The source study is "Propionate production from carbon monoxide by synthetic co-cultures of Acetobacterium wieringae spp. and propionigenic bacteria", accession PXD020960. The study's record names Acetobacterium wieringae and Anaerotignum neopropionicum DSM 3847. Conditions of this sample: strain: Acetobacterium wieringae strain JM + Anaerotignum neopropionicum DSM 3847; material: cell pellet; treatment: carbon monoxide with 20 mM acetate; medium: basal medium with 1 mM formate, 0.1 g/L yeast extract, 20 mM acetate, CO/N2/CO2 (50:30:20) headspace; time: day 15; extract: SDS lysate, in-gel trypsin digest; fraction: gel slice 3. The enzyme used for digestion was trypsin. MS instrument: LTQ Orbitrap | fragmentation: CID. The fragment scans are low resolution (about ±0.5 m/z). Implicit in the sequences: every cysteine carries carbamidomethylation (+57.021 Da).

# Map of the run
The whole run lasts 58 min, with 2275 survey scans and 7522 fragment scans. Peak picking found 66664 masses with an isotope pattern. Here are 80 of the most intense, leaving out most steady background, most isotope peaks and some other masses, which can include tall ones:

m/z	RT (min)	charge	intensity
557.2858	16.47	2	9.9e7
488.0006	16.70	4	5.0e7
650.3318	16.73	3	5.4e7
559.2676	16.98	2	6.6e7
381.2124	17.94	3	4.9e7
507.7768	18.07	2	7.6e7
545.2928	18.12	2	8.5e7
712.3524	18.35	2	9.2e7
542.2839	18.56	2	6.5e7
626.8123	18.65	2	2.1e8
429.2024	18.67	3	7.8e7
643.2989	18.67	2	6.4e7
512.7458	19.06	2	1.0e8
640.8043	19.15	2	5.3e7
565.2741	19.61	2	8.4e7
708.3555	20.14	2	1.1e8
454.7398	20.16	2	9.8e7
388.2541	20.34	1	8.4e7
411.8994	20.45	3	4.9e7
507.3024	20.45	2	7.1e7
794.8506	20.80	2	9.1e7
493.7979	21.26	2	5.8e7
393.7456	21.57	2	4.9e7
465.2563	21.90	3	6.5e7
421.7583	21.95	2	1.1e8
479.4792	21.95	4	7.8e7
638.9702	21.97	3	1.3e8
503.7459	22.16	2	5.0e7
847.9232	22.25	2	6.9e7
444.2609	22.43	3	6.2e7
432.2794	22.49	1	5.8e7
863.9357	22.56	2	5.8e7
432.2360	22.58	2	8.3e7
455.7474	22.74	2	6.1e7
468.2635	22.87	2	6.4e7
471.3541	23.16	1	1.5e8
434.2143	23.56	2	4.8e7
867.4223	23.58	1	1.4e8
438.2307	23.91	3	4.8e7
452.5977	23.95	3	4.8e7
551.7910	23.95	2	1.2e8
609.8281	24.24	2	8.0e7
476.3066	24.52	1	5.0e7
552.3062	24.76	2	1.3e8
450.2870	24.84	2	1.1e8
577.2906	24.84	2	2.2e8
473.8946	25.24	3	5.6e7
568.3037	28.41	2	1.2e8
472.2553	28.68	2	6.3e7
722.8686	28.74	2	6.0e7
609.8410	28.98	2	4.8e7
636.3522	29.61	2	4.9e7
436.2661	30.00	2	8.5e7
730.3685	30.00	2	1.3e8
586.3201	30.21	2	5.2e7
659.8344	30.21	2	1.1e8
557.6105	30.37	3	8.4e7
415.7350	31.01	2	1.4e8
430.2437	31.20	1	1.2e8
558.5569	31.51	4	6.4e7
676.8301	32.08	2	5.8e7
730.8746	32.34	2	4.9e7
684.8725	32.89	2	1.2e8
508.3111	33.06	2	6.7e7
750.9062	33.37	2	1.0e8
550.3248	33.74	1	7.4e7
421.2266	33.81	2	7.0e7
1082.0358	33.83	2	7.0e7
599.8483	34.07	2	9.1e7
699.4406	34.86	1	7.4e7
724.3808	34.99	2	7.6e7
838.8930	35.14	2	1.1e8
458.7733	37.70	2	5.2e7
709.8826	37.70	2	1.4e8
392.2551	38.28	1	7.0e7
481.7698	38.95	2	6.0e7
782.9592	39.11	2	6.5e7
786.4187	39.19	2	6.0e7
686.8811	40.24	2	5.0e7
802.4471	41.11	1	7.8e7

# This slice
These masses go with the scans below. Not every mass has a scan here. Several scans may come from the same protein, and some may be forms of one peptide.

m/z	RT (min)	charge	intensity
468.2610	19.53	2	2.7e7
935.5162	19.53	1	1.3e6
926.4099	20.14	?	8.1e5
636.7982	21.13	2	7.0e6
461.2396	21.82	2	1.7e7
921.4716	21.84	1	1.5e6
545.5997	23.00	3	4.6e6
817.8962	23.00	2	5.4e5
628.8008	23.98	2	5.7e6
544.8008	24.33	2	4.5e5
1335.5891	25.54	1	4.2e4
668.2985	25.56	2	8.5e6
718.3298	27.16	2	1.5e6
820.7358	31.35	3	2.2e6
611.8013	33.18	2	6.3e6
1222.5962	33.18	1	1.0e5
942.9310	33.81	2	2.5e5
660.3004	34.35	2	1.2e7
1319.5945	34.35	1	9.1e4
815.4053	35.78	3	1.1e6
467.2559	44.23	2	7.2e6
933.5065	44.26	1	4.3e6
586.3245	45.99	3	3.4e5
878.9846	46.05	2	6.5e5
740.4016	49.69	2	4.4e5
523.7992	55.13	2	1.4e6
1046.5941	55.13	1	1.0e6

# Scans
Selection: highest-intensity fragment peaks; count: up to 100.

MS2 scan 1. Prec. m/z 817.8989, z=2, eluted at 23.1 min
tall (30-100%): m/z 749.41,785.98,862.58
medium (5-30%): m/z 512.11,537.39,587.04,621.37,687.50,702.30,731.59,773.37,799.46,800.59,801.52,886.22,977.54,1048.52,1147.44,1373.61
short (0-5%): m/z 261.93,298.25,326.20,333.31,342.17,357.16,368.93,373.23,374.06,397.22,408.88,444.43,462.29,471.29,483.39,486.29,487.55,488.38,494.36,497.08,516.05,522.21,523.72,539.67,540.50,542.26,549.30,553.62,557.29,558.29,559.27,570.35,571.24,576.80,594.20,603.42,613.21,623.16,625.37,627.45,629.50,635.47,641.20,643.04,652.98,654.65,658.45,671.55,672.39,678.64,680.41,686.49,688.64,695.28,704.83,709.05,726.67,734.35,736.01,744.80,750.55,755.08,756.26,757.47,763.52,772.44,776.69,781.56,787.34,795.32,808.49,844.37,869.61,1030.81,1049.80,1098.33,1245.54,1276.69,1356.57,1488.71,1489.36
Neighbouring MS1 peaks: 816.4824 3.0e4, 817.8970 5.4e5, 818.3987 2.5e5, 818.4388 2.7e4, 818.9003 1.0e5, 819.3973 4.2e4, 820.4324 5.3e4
Peaks accounted for:
537.39	y4+
749.41	y6+ +PD
862.58	y7+ +I
977.54	y8+ +D
1048.52	y9+ +A
1276.69	y11+ +EV
1373.61	y12+ +P
687.50	y12++
261.93	b2+ +M[+15.9949]N
587.04	b5+ +PEV
773.37	b7+ +AD
886.22	b8+ +I
1098.33	b10+ +PD
1488.71	b13+ +RYA
844.37	y7-H2O+
342.17	b3-NH3+
471.29	b4-NH3+
570.35	b5-NH3+
641.20	b6-NH3+
571.24	b5-NH3+ isotope
750.55	y6+ isotope
Best hit: M[+15.9949]NPEVADIPDRYAK [high]
Protein: AAA family ATPase (FXB42_03320, A0A5D0WV11, Acetobacterium wieringae)

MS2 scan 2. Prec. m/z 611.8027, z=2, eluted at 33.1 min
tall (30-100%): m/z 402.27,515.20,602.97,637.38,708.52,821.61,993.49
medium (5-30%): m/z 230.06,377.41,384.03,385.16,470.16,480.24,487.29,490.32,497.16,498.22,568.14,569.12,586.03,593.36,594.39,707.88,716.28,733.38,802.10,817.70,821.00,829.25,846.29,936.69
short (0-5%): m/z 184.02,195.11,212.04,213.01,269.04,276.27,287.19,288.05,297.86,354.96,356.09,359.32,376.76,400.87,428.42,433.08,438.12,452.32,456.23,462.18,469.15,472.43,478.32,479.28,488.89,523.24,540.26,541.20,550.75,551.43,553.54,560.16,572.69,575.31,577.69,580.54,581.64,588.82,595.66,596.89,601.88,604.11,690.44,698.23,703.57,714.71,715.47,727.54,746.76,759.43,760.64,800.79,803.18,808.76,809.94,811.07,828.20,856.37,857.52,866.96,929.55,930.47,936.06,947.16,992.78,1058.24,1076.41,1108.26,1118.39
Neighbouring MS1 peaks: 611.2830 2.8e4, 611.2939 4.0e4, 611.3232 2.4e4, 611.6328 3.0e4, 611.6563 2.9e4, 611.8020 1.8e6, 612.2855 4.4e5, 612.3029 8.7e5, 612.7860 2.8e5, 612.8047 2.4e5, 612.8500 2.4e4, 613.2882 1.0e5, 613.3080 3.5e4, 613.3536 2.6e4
Peaks accounted for:
276.27	y2+ +EK
377.41	y3+ +T
490.32	y4+ +L
637.38	y5+ +F
708.52	y6+ +A
821.61	y7+ +I
936.69	y8+ +D
993.49	y9+ +G
230.06	b2+ +ND
287.19	b3+ +G
402.27	b4+ +D
515.20	b5+ +I
586.03	b6+ +A
733.38	b7+ +F
846.29	b8+ +L
1076.41	b10+ +TE
212.04	b2-H2O+
384.03	b4-H2O+
385.16	b4-NH3+
498.22	b5-NH3+
569.12	b6-NH3+
715.47	b7-H2O+
716.28	b7-NH3+
829.25	b8-NH3+
929.55	b9-H2O+
487.29	a5+
602.97	parent-H2O++
Best hit: NDGDIAFLTEK [high]
Protein: AAA family ATPase (FXB42_03320, A0A5D0WV11, Acetobacterium wieringae)

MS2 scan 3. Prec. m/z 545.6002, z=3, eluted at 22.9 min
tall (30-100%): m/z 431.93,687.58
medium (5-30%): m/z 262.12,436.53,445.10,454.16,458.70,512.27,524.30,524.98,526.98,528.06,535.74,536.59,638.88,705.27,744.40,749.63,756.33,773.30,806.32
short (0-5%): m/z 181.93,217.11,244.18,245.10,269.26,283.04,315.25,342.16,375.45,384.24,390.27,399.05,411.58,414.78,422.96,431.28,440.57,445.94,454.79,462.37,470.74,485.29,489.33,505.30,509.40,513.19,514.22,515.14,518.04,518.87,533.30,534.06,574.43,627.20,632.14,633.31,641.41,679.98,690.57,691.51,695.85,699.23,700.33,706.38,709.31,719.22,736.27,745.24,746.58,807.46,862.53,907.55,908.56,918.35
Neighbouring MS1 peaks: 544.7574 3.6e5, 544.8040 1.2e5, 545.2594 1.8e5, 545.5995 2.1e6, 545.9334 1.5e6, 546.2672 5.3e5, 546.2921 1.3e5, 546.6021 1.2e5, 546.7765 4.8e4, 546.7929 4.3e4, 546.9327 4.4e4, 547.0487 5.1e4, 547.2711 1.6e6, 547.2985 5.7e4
Same neutral mass as scan 1, at another charge and at about the same time. The peaks in common include that scan's b2+, b7+, y7+ and y12++.
Peaks accounted for:
862.53	y7+
431.93	y7++
524.98	y9++ +AD
574.43	y10++ +V
638.88	y11++ +E
687.58	y12++ +P
744.40	y13++ +N
262.12	b2+ +M[+15.9949]N
773.30	b7+
709.31	b12++
Best hit: M[+15.9949]NPEVADIPDRYAK [high]
Protein: AAA family ATPase (FXB42_03320, A0A5D0WV11, Acetobacterium wieringae)

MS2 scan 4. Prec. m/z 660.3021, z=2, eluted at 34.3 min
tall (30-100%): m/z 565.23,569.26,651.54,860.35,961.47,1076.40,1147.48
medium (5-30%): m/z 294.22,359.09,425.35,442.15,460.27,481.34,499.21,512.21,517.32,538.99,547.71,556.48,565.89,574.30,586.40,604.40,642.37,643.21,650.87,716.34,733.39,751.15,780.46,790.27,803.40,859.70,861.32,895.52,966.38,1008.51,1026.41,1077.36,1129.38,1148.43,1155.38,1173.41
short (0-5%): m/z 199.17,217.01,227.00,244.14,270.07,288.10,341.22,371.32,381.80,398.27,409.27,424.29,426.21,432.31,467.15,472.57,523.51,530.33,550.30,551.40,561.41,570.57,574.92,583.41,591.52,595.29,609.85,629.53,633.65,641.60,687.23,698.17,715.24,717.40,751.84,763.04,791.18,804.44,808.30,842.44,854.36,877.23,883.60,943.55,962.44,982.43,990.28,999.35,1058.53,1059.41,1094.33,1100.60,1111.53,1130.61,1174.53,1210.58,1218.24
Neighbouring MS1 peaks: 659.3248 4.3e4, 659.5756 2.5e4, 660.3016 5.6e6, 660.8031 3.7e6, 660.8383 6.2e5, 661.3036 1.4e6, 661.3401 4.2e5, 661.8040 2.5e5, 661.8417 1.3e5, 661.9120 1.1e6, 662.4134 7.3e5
Peaks accounted for:
294.22	y2+ +FK
425.35	y3+ +M
512.21	y4+ +S
569.26	y5+ +G
716.34	y6+ +F
803.40	y7+ +S
860.35	y8+ +G
961.47	y9+ +T
481.34	y9++
1076.40	y10+ +D
538.99	y10++
1147.48	y11+ +A
574.30	y11++
609.85	y12++ +A
244.14	b3+ +TAA
359.09	b4+ +D
460.27	b5+ +T
517.32	b6+ +G
808.30	b9+ +SFG
1026.41	b11+ +SM
1173.41	b12+ +F
842.44	y8-H2O+
1058.53	y10-H2O+
1129.38	y11-H2O+
565.23	y11-H2O++
442.15	b5-H2O+
499.21	b6-H2O+
733.39	b8-H2O+
790.27	b9-H2O+
1155.38	b12-H2O+
651.54	parent-H2O++
426.21	y3+ isotope
717.40	y6+ isotope
791.18	b9-H2O+ isotope
804.44	y7+ isotope
861.32	y8+ isotope
962.44	y9+ isotope
1077.36	y10+ isotope
1148.43	y11+ isotope
1174.53	b12+ isotope
Best hit: TAADTGSFGSMFK [high]
Protein: AAA family ATPase (FXB42_03320, A0A5D0WV11, Acetobacterium wieringae)

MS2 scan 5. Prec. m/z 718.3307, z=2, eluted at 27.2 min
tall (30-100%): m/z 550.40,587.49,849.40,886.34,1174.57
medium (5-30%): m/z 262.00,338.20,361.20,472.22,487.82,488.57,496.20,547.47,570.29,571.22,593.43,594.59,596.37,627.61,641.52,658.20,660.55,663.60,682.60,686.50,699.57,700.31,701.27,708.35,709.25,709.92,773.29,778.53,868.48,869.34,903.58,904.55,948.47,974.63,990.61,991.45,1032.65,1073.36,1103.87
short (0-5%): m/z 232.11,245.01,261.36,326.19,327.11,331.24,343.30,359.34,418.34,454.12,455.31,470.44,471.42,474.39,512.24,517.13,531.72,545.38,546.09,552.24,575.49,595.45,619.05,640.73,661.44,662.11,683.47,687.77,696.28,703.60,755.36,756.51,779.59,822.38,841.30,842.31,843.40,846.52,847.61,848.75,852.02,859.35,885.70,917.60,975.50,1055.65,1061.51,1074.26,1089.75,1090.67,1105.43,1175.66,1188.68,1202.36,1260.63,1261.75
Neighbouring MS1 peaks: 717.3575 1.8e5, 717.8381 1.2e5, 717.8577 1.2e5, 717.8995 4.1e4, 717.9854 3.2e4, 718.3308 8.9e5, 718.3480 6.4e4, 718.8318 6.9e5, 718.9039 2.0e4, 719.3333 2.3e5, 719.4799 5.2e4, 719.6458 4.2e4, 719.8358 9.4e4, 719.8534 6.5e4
Compared with scan 3, the neutral mass is about 199.13 Da lighter. Recurring here: that scan's b2+ and b7+. Moved by the same mass: scan 3's y7+ to 663.60 (y5+ here).
Peaks accounted for:
338.20	y2+ +RY
550.40	y4+ +PD
663.60	y5+ +I
778.53	y6+ +D
849.40	y7+ +A
948.47	y8+ +V
1174.57	y10+ +PE
262.00	b2+ +M[+15.9949]N
587.49	b5+ +PEV
658.20	b6+ +A
773.29	b7+ +D
886.34	b8+ +I
245.01	b2-NH3+
570.29	b5-NH3+
755.36	b7-H2O+
868.48	b8-H2O+
869.34	b8-NH3+
331.24	a3+
709.25	parent-H2O++
571.22	b5-NH3+ isotope
756.51	b7-H2O+ isotope
779.59	y6+ isotope
1175.66	y10+ isotope
Best hit: M[+15.9949]NPEVADIPDRY [high]
Protein: AAA family ATPase (FXB42_03320, A0A5D0WV11, Acetobacterium wieringae)

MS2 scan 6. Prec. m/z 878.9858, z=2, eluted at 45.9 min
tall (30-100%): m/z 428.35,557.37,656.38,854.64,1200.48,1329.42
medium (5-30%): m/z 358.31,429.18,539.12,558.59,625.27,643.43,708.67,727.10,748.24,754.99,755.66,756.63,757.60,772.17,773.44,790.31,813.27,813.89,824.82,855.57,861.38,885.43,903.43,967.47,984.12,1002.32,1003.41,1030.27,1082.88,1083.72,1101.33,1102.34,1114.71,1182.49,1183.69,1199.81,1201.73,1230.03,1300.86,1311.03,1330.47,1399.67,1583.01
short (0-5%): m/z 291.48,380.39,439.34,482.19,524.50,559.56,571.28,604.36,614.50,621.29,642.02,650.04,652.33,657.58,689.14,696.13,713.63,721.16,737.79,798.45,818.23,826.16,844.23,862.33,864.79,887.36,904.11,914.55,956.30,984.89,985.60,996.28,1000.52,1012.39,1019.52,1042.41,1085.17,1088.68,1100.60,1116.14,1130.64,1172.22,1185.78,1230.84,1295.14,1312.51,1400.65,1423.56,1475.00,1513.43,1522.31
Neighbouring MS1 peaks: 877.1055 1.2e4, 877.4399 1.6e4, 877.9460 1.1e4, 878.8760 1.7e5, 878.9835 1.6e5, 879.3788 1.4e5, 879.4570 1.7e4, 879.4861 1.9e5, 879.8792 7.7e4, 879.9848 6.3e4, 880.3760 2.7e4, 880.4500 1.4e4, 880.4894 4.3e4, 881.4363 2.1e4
Peaks accounted for:
428.35	y4+
557.37	y5+ +E
656.38	y6+ +V
854.64	y8+ +VV
967.47	y9+ +I
1114.71	y10+ +F
1185.78	y11+ +A
1300.86	y12+ +D
1399.67	y13+ +V
358.31	b5+
643.43	b8+ +VDA
790.31	b9+ +F
903.43	b10+ +I
1002.32	b11+ +V
1101.33	b12+ +V
1200.48	b13+ +V
1329.42	b14+ +E
1583.01	b17+ +PGV
625.27	b8-H2O+
772.17	b9-H2O+
885.43	b10-H2O+
1182.49	b13-H2O+
755.66	y15-H2O++ or y7+
657.58	y6+ isotope
855.57	y8+ isotope
1003.41	b11+ isotope
1102.34	b12+ isotope
1183.69	b13-H2O+ isotope
1330.47	b14+ isotope
1400.65	y13+ isotope
Best hit: GTAGAVDAFIVVVEPGVR [high]
Protein: AAA family ATPase (FXB42_03320, A0A5D0WV11, Acetobacterium wieringae)

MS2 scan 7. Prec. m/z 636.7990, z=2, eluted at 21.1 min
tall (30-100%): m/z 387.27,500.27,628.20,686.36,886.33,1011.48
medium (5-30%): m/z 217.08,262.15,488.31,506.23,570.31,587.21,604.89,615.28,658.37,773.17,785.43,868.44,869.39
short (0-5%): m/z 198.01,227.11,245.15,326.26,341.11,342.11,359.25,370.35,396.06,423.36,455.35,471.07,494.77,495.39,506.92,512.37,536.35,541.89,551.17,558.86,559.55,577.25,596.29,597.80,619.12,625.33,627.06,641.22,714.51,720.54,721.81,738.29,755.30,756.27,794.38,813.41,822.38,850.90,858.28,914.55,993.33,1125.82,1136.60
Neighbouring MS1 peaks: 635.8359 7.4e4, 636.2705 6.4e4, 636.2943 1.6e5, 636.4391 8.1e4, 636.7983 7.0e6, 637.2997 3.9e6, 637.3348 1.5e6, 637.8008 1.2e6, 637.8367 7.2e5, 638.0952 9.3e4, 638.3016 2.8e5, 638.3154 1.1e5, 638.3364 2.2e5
Against scan 5, this peptide measures about 163.06 Da lighter. The peaks in common include that scan's b2+, b5+, b6+, b7+ and b8+. Moved by the same mass: scan 5's y4+ to 387.27 (y3+ here), y5+ to 500.27 (y4+ here), y6+ to 615.28 (y5+ here), y7+ to 686.36 (y6+ here), y8+ to 785.43 (y7+ here).
Peaks accounted for:
387.27	y3+ +PDR
500.27	y4+ +I
615.28	y5+ +D
686.36	y6+ +A
785.43	y7+ +V
914.55	y8+ +E
1011.48	y9+ +P
506.23	y9++
262.15	b2+ +M[+15.9949]N
488.31	b4+ +PE
587.21	b5+ +V
658.37	b6+ +A
773.17	b7+ +D
886.33	b8+ +I
245.15	b2-NH3+
471.07	b4-NH3+
570.31	b5-NH3+
641.22	b6-NH3+
755.30	b7-H2O+
868.44	b8-H2O+
869.39	b8-NH3+
628.20	parent-H2O++
Best hit: M[+15.9949]NPEVADIPDR [high]
Protein: AAA family ATPase (FXB42_03320, A0A5D0WV11, Acetobacterium wieringae)

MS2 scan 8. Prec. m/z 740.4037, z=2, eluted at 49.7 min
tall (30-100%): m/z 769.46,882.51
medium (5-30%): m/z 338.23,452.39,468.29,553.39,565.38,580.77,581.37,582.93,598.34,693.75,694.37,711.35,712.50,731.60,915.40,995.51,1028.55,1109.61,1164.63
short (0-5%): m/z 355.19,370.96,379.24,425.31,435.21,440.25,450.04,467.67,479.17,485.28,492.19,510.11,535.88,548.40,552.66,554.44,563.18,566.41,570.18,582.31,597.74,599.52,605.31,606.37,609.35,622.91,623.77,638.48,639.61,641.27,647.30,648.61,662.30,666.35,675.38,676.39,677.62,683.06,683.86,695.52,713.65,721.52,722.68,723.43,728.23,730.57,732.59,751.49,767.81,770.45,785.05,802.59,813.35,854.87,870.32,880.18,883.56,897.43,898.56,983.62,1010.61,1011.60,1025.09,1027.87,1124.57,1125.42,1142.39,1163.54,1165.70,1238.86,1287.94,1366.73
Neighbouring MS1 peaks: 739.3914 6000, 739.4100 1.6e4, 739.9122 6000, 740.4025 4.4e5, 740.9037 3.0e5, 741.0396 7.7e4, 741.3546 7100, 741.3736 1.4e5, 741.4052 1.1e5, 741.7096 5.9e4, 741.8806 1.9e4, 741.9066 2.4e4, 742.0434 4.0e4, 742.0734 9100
Peaks accounted for:
338.23	y2+ +YR
452.39	y3+ +N
565.38	y4+ +L
769.46	y6+ +GF
882.51	y7+ +I
995.51	y8+ +I
1109.61	y9+ +N
1366.73	y12+ +GAE
683.86	y12++
485.28	b5+
598.34	b6+ +I
711.35	b7+ +I
915.40	b9+ +GF
1028.55	b10+ +L
468.29	b5-NH3+
581.37	b6-NH3+
897.43	b9-H2O+
898.56	b9-NH3+
1010.61	b10-H2O+
1011.60	b10-NH3+
694.37	y5-H2O+ or b7-NH3+
731.60	parent-H2O++
566.41	y4+ isotope
582.31	b6-NH3+ isotope
599.52	b6+ isotope
770.45	y6+ isotope
883.56	y7+ isotope
Best hit: IGAENIIGFLNYR [high]
Protein: AAA family ATPase (FXB42_03320, A0A5D0WV11, Acetobacterium wieringae)

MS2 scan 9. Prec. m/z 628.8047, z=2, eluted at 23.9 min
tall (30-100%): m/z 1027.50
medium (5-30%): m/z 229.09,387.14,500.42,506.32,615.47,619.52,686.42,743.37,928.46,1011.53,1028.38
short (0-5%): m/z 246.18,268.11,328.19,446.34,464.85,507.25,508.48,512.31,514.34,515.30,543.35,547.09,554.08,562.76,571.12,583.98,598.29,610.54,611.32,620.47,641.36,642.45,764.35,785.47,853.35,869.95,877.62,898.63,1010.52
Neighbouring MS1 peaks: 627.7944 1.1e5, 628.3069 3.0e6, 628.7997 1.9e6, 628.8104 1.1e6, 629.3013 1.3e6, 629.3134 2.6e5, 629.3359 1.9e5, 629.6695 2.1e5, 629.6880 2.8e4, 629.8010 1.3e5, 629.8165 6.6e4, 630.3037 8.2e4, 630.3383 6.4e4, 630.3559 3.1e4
Compared with scan 7, this peptide measures about 15.99 Da lighter. Recurring here: scan 7's y3+, y4+, y5+, y6+, y9+ and y9++.
Peaks accounted for:
387.14	y3+ +PDR
500.42	y4+ +I
615.47	y5+ +D
686.42	y6+ +A
1011.53	y9+ +PEV
506.32	y9++
229.09	b2-NH3+
619.52	parent-H2O++
Best hit: MNPEVADIPDR [high]
Protein: AAA family ATPase (FXB42_03320, A0A5D0WV11, Acetobacterium wieringae)

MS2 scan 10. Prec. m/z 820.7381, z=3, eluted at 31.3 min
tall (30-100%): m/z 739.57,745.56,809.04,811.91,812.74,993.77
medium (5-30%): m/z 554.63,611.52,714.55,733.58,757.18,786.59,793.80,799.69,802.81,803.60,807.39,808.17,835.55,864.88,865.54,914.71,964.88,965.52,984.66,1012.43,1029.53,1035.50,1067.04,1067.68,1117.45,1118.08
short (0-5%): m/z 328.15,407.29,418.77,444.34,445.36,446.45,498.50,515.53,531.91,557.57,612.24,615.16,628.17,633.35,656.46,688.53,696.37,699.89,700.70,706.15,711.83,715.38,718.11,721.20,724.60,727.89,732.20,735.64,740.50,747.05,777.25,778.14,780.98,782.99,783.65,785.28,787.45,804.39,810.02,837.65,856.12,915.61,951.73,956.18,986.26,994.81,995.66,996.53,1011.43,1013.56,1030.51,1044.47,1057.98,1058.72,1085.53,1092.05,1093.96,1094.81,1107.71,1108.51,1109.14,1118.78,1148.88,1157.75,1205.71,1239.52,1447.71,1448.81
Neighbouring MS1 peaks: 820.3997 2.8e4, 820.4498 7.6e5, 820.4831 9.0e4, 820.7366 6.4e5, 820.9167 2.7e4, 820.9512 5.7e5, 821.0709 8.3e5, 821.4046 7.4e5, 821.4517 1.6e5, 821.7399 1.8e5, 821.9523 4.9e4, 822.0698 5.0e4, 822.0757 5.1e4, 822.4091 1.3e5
Peaks accounted for:
835.55	y7+
995.66	y8+ +C
656.46	y11++ +GCV
699.89	y12++ +S
757.18	y14++ +GG
807.39	y15++ +T
864.88	y16++ +D
914.71	y17++ +V
993.77	y19++ +GT
1067.04	y20++ +M[+15.9949]
1117.45	y21++ +T
745.56	y21+++
328.15	b3+ +LLT
733.58	b15++
739.57	y21-H2O+++
996.53	y8+ isotope
Best hit: LLTM[+15.9949]GTVDTGGSGCVCPEHVLLK [high]
Protein: AAA family ATPase (FXB42_03320, A0A5D0WV11, Acetobacterium wieringae)

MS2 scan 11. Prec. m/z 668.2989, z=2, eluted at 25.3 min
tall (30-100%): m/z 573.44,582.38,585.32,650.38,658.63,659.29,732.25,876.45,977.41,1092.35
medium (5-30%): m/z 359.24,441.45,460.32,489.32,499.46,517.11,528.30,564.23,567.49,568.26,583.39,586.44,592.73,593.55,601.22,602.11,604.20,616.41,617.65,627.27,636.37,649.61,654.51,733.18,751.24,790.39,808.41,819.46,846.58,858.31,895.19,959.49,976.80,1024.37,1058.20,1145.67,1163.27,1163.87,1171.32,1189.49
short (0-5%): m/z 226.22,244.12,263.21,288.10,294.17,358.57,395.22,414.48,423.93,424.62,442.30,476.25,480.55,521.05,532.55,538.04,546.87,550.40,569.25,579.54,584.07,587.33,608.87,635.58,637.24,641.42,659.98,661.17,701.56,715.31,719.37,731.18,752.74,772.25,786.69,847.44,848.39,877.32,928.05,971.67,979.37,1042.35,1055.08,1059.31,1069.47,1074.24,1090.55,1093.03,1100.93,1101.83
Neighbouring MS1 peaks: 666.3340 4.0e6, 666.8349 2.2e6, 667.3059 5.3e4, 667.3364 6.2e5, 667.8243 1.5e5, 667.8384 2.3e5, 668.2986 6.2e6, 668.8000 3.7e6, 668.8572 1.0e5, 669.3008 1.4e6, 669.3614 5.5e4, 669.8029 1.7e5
Against scan 4, this peptide measures about 15.99 Da heavier. Shared peaks include scan 4's b3+, b4+, b5+, b9+ and y2+. Moved by the same mass: that scan's b11+ to 1042.35, b12+ to 1189.49, y3+ to 441.45, y4+ to 528.30, y5+ to 585.32.
Peaks accounted for:
294.17	y2+ +FK
441.45	y3+ +M[+15.9949]
528.30	y4+ +S
585.32	y5+ +G
732.25	y6+ +F
819.46	y7+ +S
876.45	y8+ +G
977.41	y9+ +T
1092.35	y10+ +D
1163.27	y11+ +A
582.38	y11++
244.12	b3+ +TAA
359.24	b4+ +D
460.32	b5+ +T
604.20	b7+ +GS
751.24	b8+ +F
808.41	b9+ +G
1042.35	b11+ +SM[+15.9949]
1189.49	b12+ +F
959.49	y9-H2O+
573.44	y11-H2O++
226.22	b3-H2O+
499.46	b6-H2O+
790.39	b9-H2O+
1024.37	b11-H2O+
659.29	parent-H2O++
586.44	y5+ isotope
733.18	y6+ isotope
Best hit: TAADTGSFGSM[+15.9949]FK [high]
Protein: AAA family ATPase (FXB42_03320, A0A5D0WV11, Acetobacterium wieringae)

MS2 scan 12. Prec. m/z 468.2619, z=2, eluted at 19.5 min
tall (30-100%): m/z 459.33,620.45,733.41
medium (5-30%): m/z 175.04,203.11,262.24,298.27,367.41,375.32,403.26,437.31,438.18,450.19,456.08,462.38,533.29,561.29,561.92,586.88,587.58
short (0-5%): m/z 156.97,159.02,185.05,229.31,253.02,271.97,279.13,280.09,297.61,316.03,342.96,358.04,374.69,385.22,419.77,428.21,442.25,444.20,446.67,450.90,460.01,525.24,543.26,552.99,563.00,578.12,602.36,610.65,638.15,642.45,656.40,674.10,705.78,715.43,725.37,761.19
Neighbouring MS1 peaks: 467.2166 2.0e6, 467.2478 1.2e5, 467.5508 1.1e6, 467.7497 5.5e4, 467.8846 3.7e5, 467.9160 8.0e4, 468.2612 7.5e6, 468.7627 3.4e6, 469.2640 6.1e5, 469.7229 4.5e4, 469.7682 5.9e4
Peaks accounted for:
262.24	y2+ +SR
375.32	y3+ +L
462.38	y4+ +S
533.29	y5+ +A
620.45	y6+ +S
733.41	y7+ +I
367.41	y7++
203.11	b2+ +TT
403.26	b4+ +IS
561.29	b6+ +AS
602.36	y6-H2O+
715.43	y7-H2O+
185.05	b2-H2O+
298.27	b3-H2O+
385.22	b4-H2O+
543.26	b6-H2O+
656.40	b7-H2O+
459.33	parent-H2O++
Best hit: TTISASLSR [high]
Protein: AAA family ATPase (FXB42_03320, A0A5D0WV11, Acetobacterium wieringae)

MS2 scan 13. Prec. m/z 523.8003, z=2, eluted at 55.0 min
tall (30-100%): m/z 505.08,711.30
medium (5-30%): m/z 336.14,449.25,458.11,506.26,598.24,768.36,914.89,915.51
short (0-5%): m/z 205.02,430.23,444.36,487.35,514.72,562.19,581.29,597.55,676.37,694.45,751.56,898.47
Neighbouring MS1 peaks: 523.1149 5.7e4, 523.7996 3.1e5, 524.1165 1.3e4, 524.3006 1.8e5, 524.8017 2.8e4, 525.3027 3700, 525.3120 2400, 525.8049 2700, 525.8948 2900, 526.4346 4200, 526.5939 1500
Against scan 8, the neutral mass is about 433.21 Da lighter. Shared peaks include scan 8's b6+, b7+ and b9+. Moved by the same mass: that scan's y6+ to 336.14 (y3+ here), y7+ to 449.25 (y4+ here).
Peaks accounted for:
336.14	y3+ +GFL
449.25	y4+ +I
598.24	b6+
711.30	b7+ +I
768.36	b8+ +G
915.51	b9+ +F
581.29	b6-NH3+
694.45	b7-NH3+
898.47	b9-NH3+
514.72	parent-H2O++
Best hit: IGAENIIGFL [high]
Protein: AAA family ATPase (FXB42_03320, A0A5D0WV11, Acetobacterium wieringae)

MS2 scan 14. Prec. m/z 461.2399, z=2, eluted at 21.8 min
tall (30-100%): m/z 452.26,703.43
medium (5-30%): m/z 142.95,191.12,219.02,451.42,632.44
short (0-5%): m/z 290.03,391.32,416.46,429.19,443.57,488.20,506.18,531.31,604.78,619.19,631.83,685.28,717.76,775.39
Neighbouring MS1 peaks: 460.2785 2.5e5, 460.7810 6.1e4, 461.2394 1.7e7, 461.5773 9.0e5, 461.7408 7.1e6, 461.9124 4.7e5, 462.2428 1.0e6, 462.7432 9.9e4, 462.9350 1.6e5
Peaks accounted for:
416.46	y4+
531.31	y5+ +D
632.44	y6+ +T
703.43	y7+ +A
219.02	b2+ +SM
290.03	b3+ +A
506.18	b5+ +TD
619.19	b6+ +I
775.39	b8+ +GV
685.28	y7-H2O+
488.20	b5-H2O+
191.12	a2+
452.26	parent-H2O++
Best hit: SMATDIGVK [high]
Protein: AAA family ATPase (FXB42_03320, A0A5D0WV11, Acetobacterium wieringae)

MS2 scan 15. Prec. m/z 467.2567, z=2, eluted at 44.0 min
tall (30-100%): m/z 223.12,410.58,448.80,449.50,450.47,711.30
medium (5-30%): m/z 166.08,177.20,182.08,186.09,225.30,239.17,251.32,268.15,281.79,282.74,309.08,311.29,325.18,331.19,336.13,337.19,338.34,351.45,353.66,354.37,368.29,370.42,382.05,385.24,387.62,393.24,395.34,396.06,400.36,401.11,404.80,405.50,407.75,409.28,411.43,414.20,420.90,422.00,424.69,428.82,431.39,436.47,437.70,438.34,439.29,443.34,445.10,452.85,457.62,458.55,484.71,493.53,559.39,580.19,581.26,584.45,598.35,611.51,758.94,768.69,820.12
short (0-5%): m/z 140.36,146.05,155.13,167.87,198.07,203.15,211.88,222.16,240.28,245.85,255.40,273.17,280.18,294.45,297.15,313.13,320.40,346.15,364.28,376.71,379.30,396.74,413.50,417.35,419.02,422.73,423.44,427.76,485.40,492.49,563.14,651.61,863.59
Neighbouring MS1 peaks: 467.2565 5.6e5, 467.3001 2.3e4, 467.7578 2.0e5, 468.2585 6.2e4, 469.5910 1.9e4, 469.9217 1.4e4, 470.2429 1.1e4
Compared with scan 13, this peptide measures about 113.09 Da lighter. Recurring here: scan 13's b6+ and b7+. Moved by the same mass: scan 13's y3+ to 223.12 (y2+ here), y4+ to 336.13 (y3+ here).
Peaks accounted for:
166.08	y1+ +F
223.12	y2+ +G
336.13	y3+ +I
449.50	y4+ +I
485.40	b5+
598.35	b6+ +I
711.30	b7+ +I
581.26	b6-NH3+
450.47	y4+ isotope
Best hit: IGAENIIGF [high]
Protein: AAA family ATPase (FXB42_03320, A0A5D0WV11, Acetobacterium wieringae)

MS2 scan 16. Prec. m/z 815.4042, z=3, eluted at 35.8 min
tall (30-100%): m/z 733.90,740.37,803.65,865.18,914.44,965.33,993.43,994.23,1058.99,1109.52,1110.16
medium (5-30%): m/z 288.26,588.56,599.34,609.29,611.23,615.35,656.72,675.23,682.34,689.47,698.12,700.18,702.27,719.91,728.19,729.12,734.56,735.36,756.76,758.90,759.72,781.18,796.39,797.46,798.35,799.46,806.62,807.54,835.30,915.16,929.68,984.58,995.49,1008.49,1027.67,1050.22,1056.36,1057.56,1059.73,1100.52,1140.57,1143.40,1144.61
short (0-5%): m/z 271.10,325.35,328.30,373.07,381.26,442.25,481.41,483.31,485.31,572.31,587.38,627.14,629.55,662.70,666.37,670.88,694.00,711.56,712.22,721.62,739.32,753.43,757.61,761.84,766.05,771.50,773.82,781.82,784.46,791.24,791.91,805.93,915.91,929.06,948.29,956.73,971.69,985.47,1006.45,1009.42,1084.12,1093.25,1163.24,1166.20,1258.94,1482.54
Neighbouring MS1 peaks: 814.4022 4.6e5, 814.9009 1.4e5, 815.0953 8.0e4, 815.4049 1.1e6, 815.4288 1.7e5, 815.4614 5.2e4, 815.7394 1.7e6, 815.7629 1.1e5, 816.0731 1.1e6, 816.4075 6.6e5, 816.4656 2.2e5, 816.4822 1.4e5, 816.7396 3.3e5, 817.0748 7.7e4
Relative to scan 10, this peptide measures about 16.00 Da lighter. The peaks in common include that scan's b3+, y8+, y12++, y14++, y16++, y17++ and y19++. Moved by the same mass, divided by the ion's charge: that scan's y20++ to 1058.99, y21++ to 1109.52, y21+++ to 740.37.
Peaks accounted for:
609.29	y5+
995.49	y8+ +CPE
700.18	y12++
728.19	y13++ +G
756.76	y14++ +G
865.18	y16++ +DT
914.44	y17++ +V
965.33	y18++ +T
993.43	y19++ +G
1058.99	y20++ +M
1109.52	y21++ +T
740.37	y21+++
1166.20	y22++ +L
328.30	b3+ +LLT
1093.25	b21++
984.58	y19-H2O++
1050.22	y20-H2O++
1100.52	y21-H2O++
599.34	b6-H2O+
1027.67	b20-H2O++
1140.57	b22-H2O++
Best hit: LLTMGTVDTGGSGCVCPEHVLLK [high]
Protein: AAA family ATPase (FXB42_03320, A0A5D0WV11, Acetobacterium wieringae)

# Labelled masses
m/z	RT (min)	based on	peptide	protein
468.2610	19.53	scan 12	TTISASLSR	AAA family ATPase (A0A5D0WV11)
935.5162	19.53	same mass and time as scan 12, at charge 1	TTISASLSR	AAA family ATPase (A0A5D0WV11)
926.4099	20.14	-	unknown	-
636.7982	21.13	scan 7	M[+15.9949]NPEVADIPDR	AAA family ATPase (A0A5D0WV11)
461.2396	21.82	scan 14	SMATDIGVK	AAA family ATPase (A0A5D0WV11)
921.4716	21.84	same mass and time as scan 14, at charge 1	SMATDIGVK	AAA family ATPase (A0A5D0WV11)
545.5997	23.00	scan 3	M[+15.9949]NPEVADIPDRYAK	AAA family ATPase (A0A5D0WV11)
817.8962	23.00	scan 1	M[+15.9949]NPEVADIPDRYAK	AAA family ATPase (A0A5D0WV11)
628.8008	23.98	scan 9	MNPEVADIPDR	AAA family ATPase (A0A5D0WV11)
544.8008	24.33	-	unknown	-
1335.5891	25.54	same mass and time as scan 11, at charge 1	TAADTGSFGSM[+15.9949]FK	AAA family ATPase (A0A5D0WV11)
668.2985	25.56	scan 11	TAADTGSFGSM[+15.9949]FK	AAA family ATPase (A0A5D0WV11)
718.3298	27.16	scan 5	M[+15.9949]NPEVADIPDRY	AAA family ATPase (A0A5D0WV11)
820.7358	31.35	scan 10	LLTM[+15.9949]GTVDTGGSGCVCPEHVLLK	AAA family ATPase (A0A5D0WV11)
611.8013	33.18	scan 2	NDGDIAFLTEK	AAA family ATPase (A0A5D0WV11)
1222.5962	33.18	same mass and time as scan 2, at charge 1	NDGDIAFLTEK	AAA family ATPase (A0A5D0WV11)
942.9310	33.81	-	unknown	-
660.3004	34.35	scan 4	TAADTGSFGSMFK	AAA family ATPase (A0A5D0WV11)
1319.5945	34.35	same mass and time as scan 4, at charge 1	TAADTGSFGSMFK	AAA family ATPase (A0A5D0WV11)
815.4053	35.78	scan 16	LLTMGTVDTGGSGCVCPEHVLLK	AAA family ATPase (A0A5D0WV11)
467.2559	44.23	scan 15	IGAENIIGF	AAA family ATPase (A0A5D0WV11)
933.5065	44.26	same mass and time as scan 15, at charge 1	IGAENIIGF	AAA family ATPase (A0A5D0WV11)
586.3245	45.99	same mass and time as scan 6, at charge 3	GTAGAVDAFIVVVEPGVR	AAA family ATPase (A0A5D0WV11)
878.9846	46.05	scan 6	GTAGAVDAFIVVVEPGVR	AAA family ATPase (A0A5D0WV11)
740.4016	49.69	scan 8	IGAENIIGFLNYR	AAA family ATPase (A0A5D0WV11)
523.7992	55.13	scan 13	IGAENIIGFL	AAA family ATPase (A0A5D0WV11)
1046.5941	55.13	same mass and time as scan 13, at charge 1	IGAENIIGFL	AAA family ATPase (A0A5D0WV11)

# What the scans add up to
- Scans 1, 2, 3, 4, 5, 6, 7, 8, 9, 10, 11, 12, 13, 14, 15 and 16: 12 peptides of AAA family ATPase (FXB42_03320, A0A5D0WV11, Acetobacterium wieringae). These scans cover residues 14-22, 70-96, 103-125, 153-170, 180-188 and 199-222 of its 261 residues.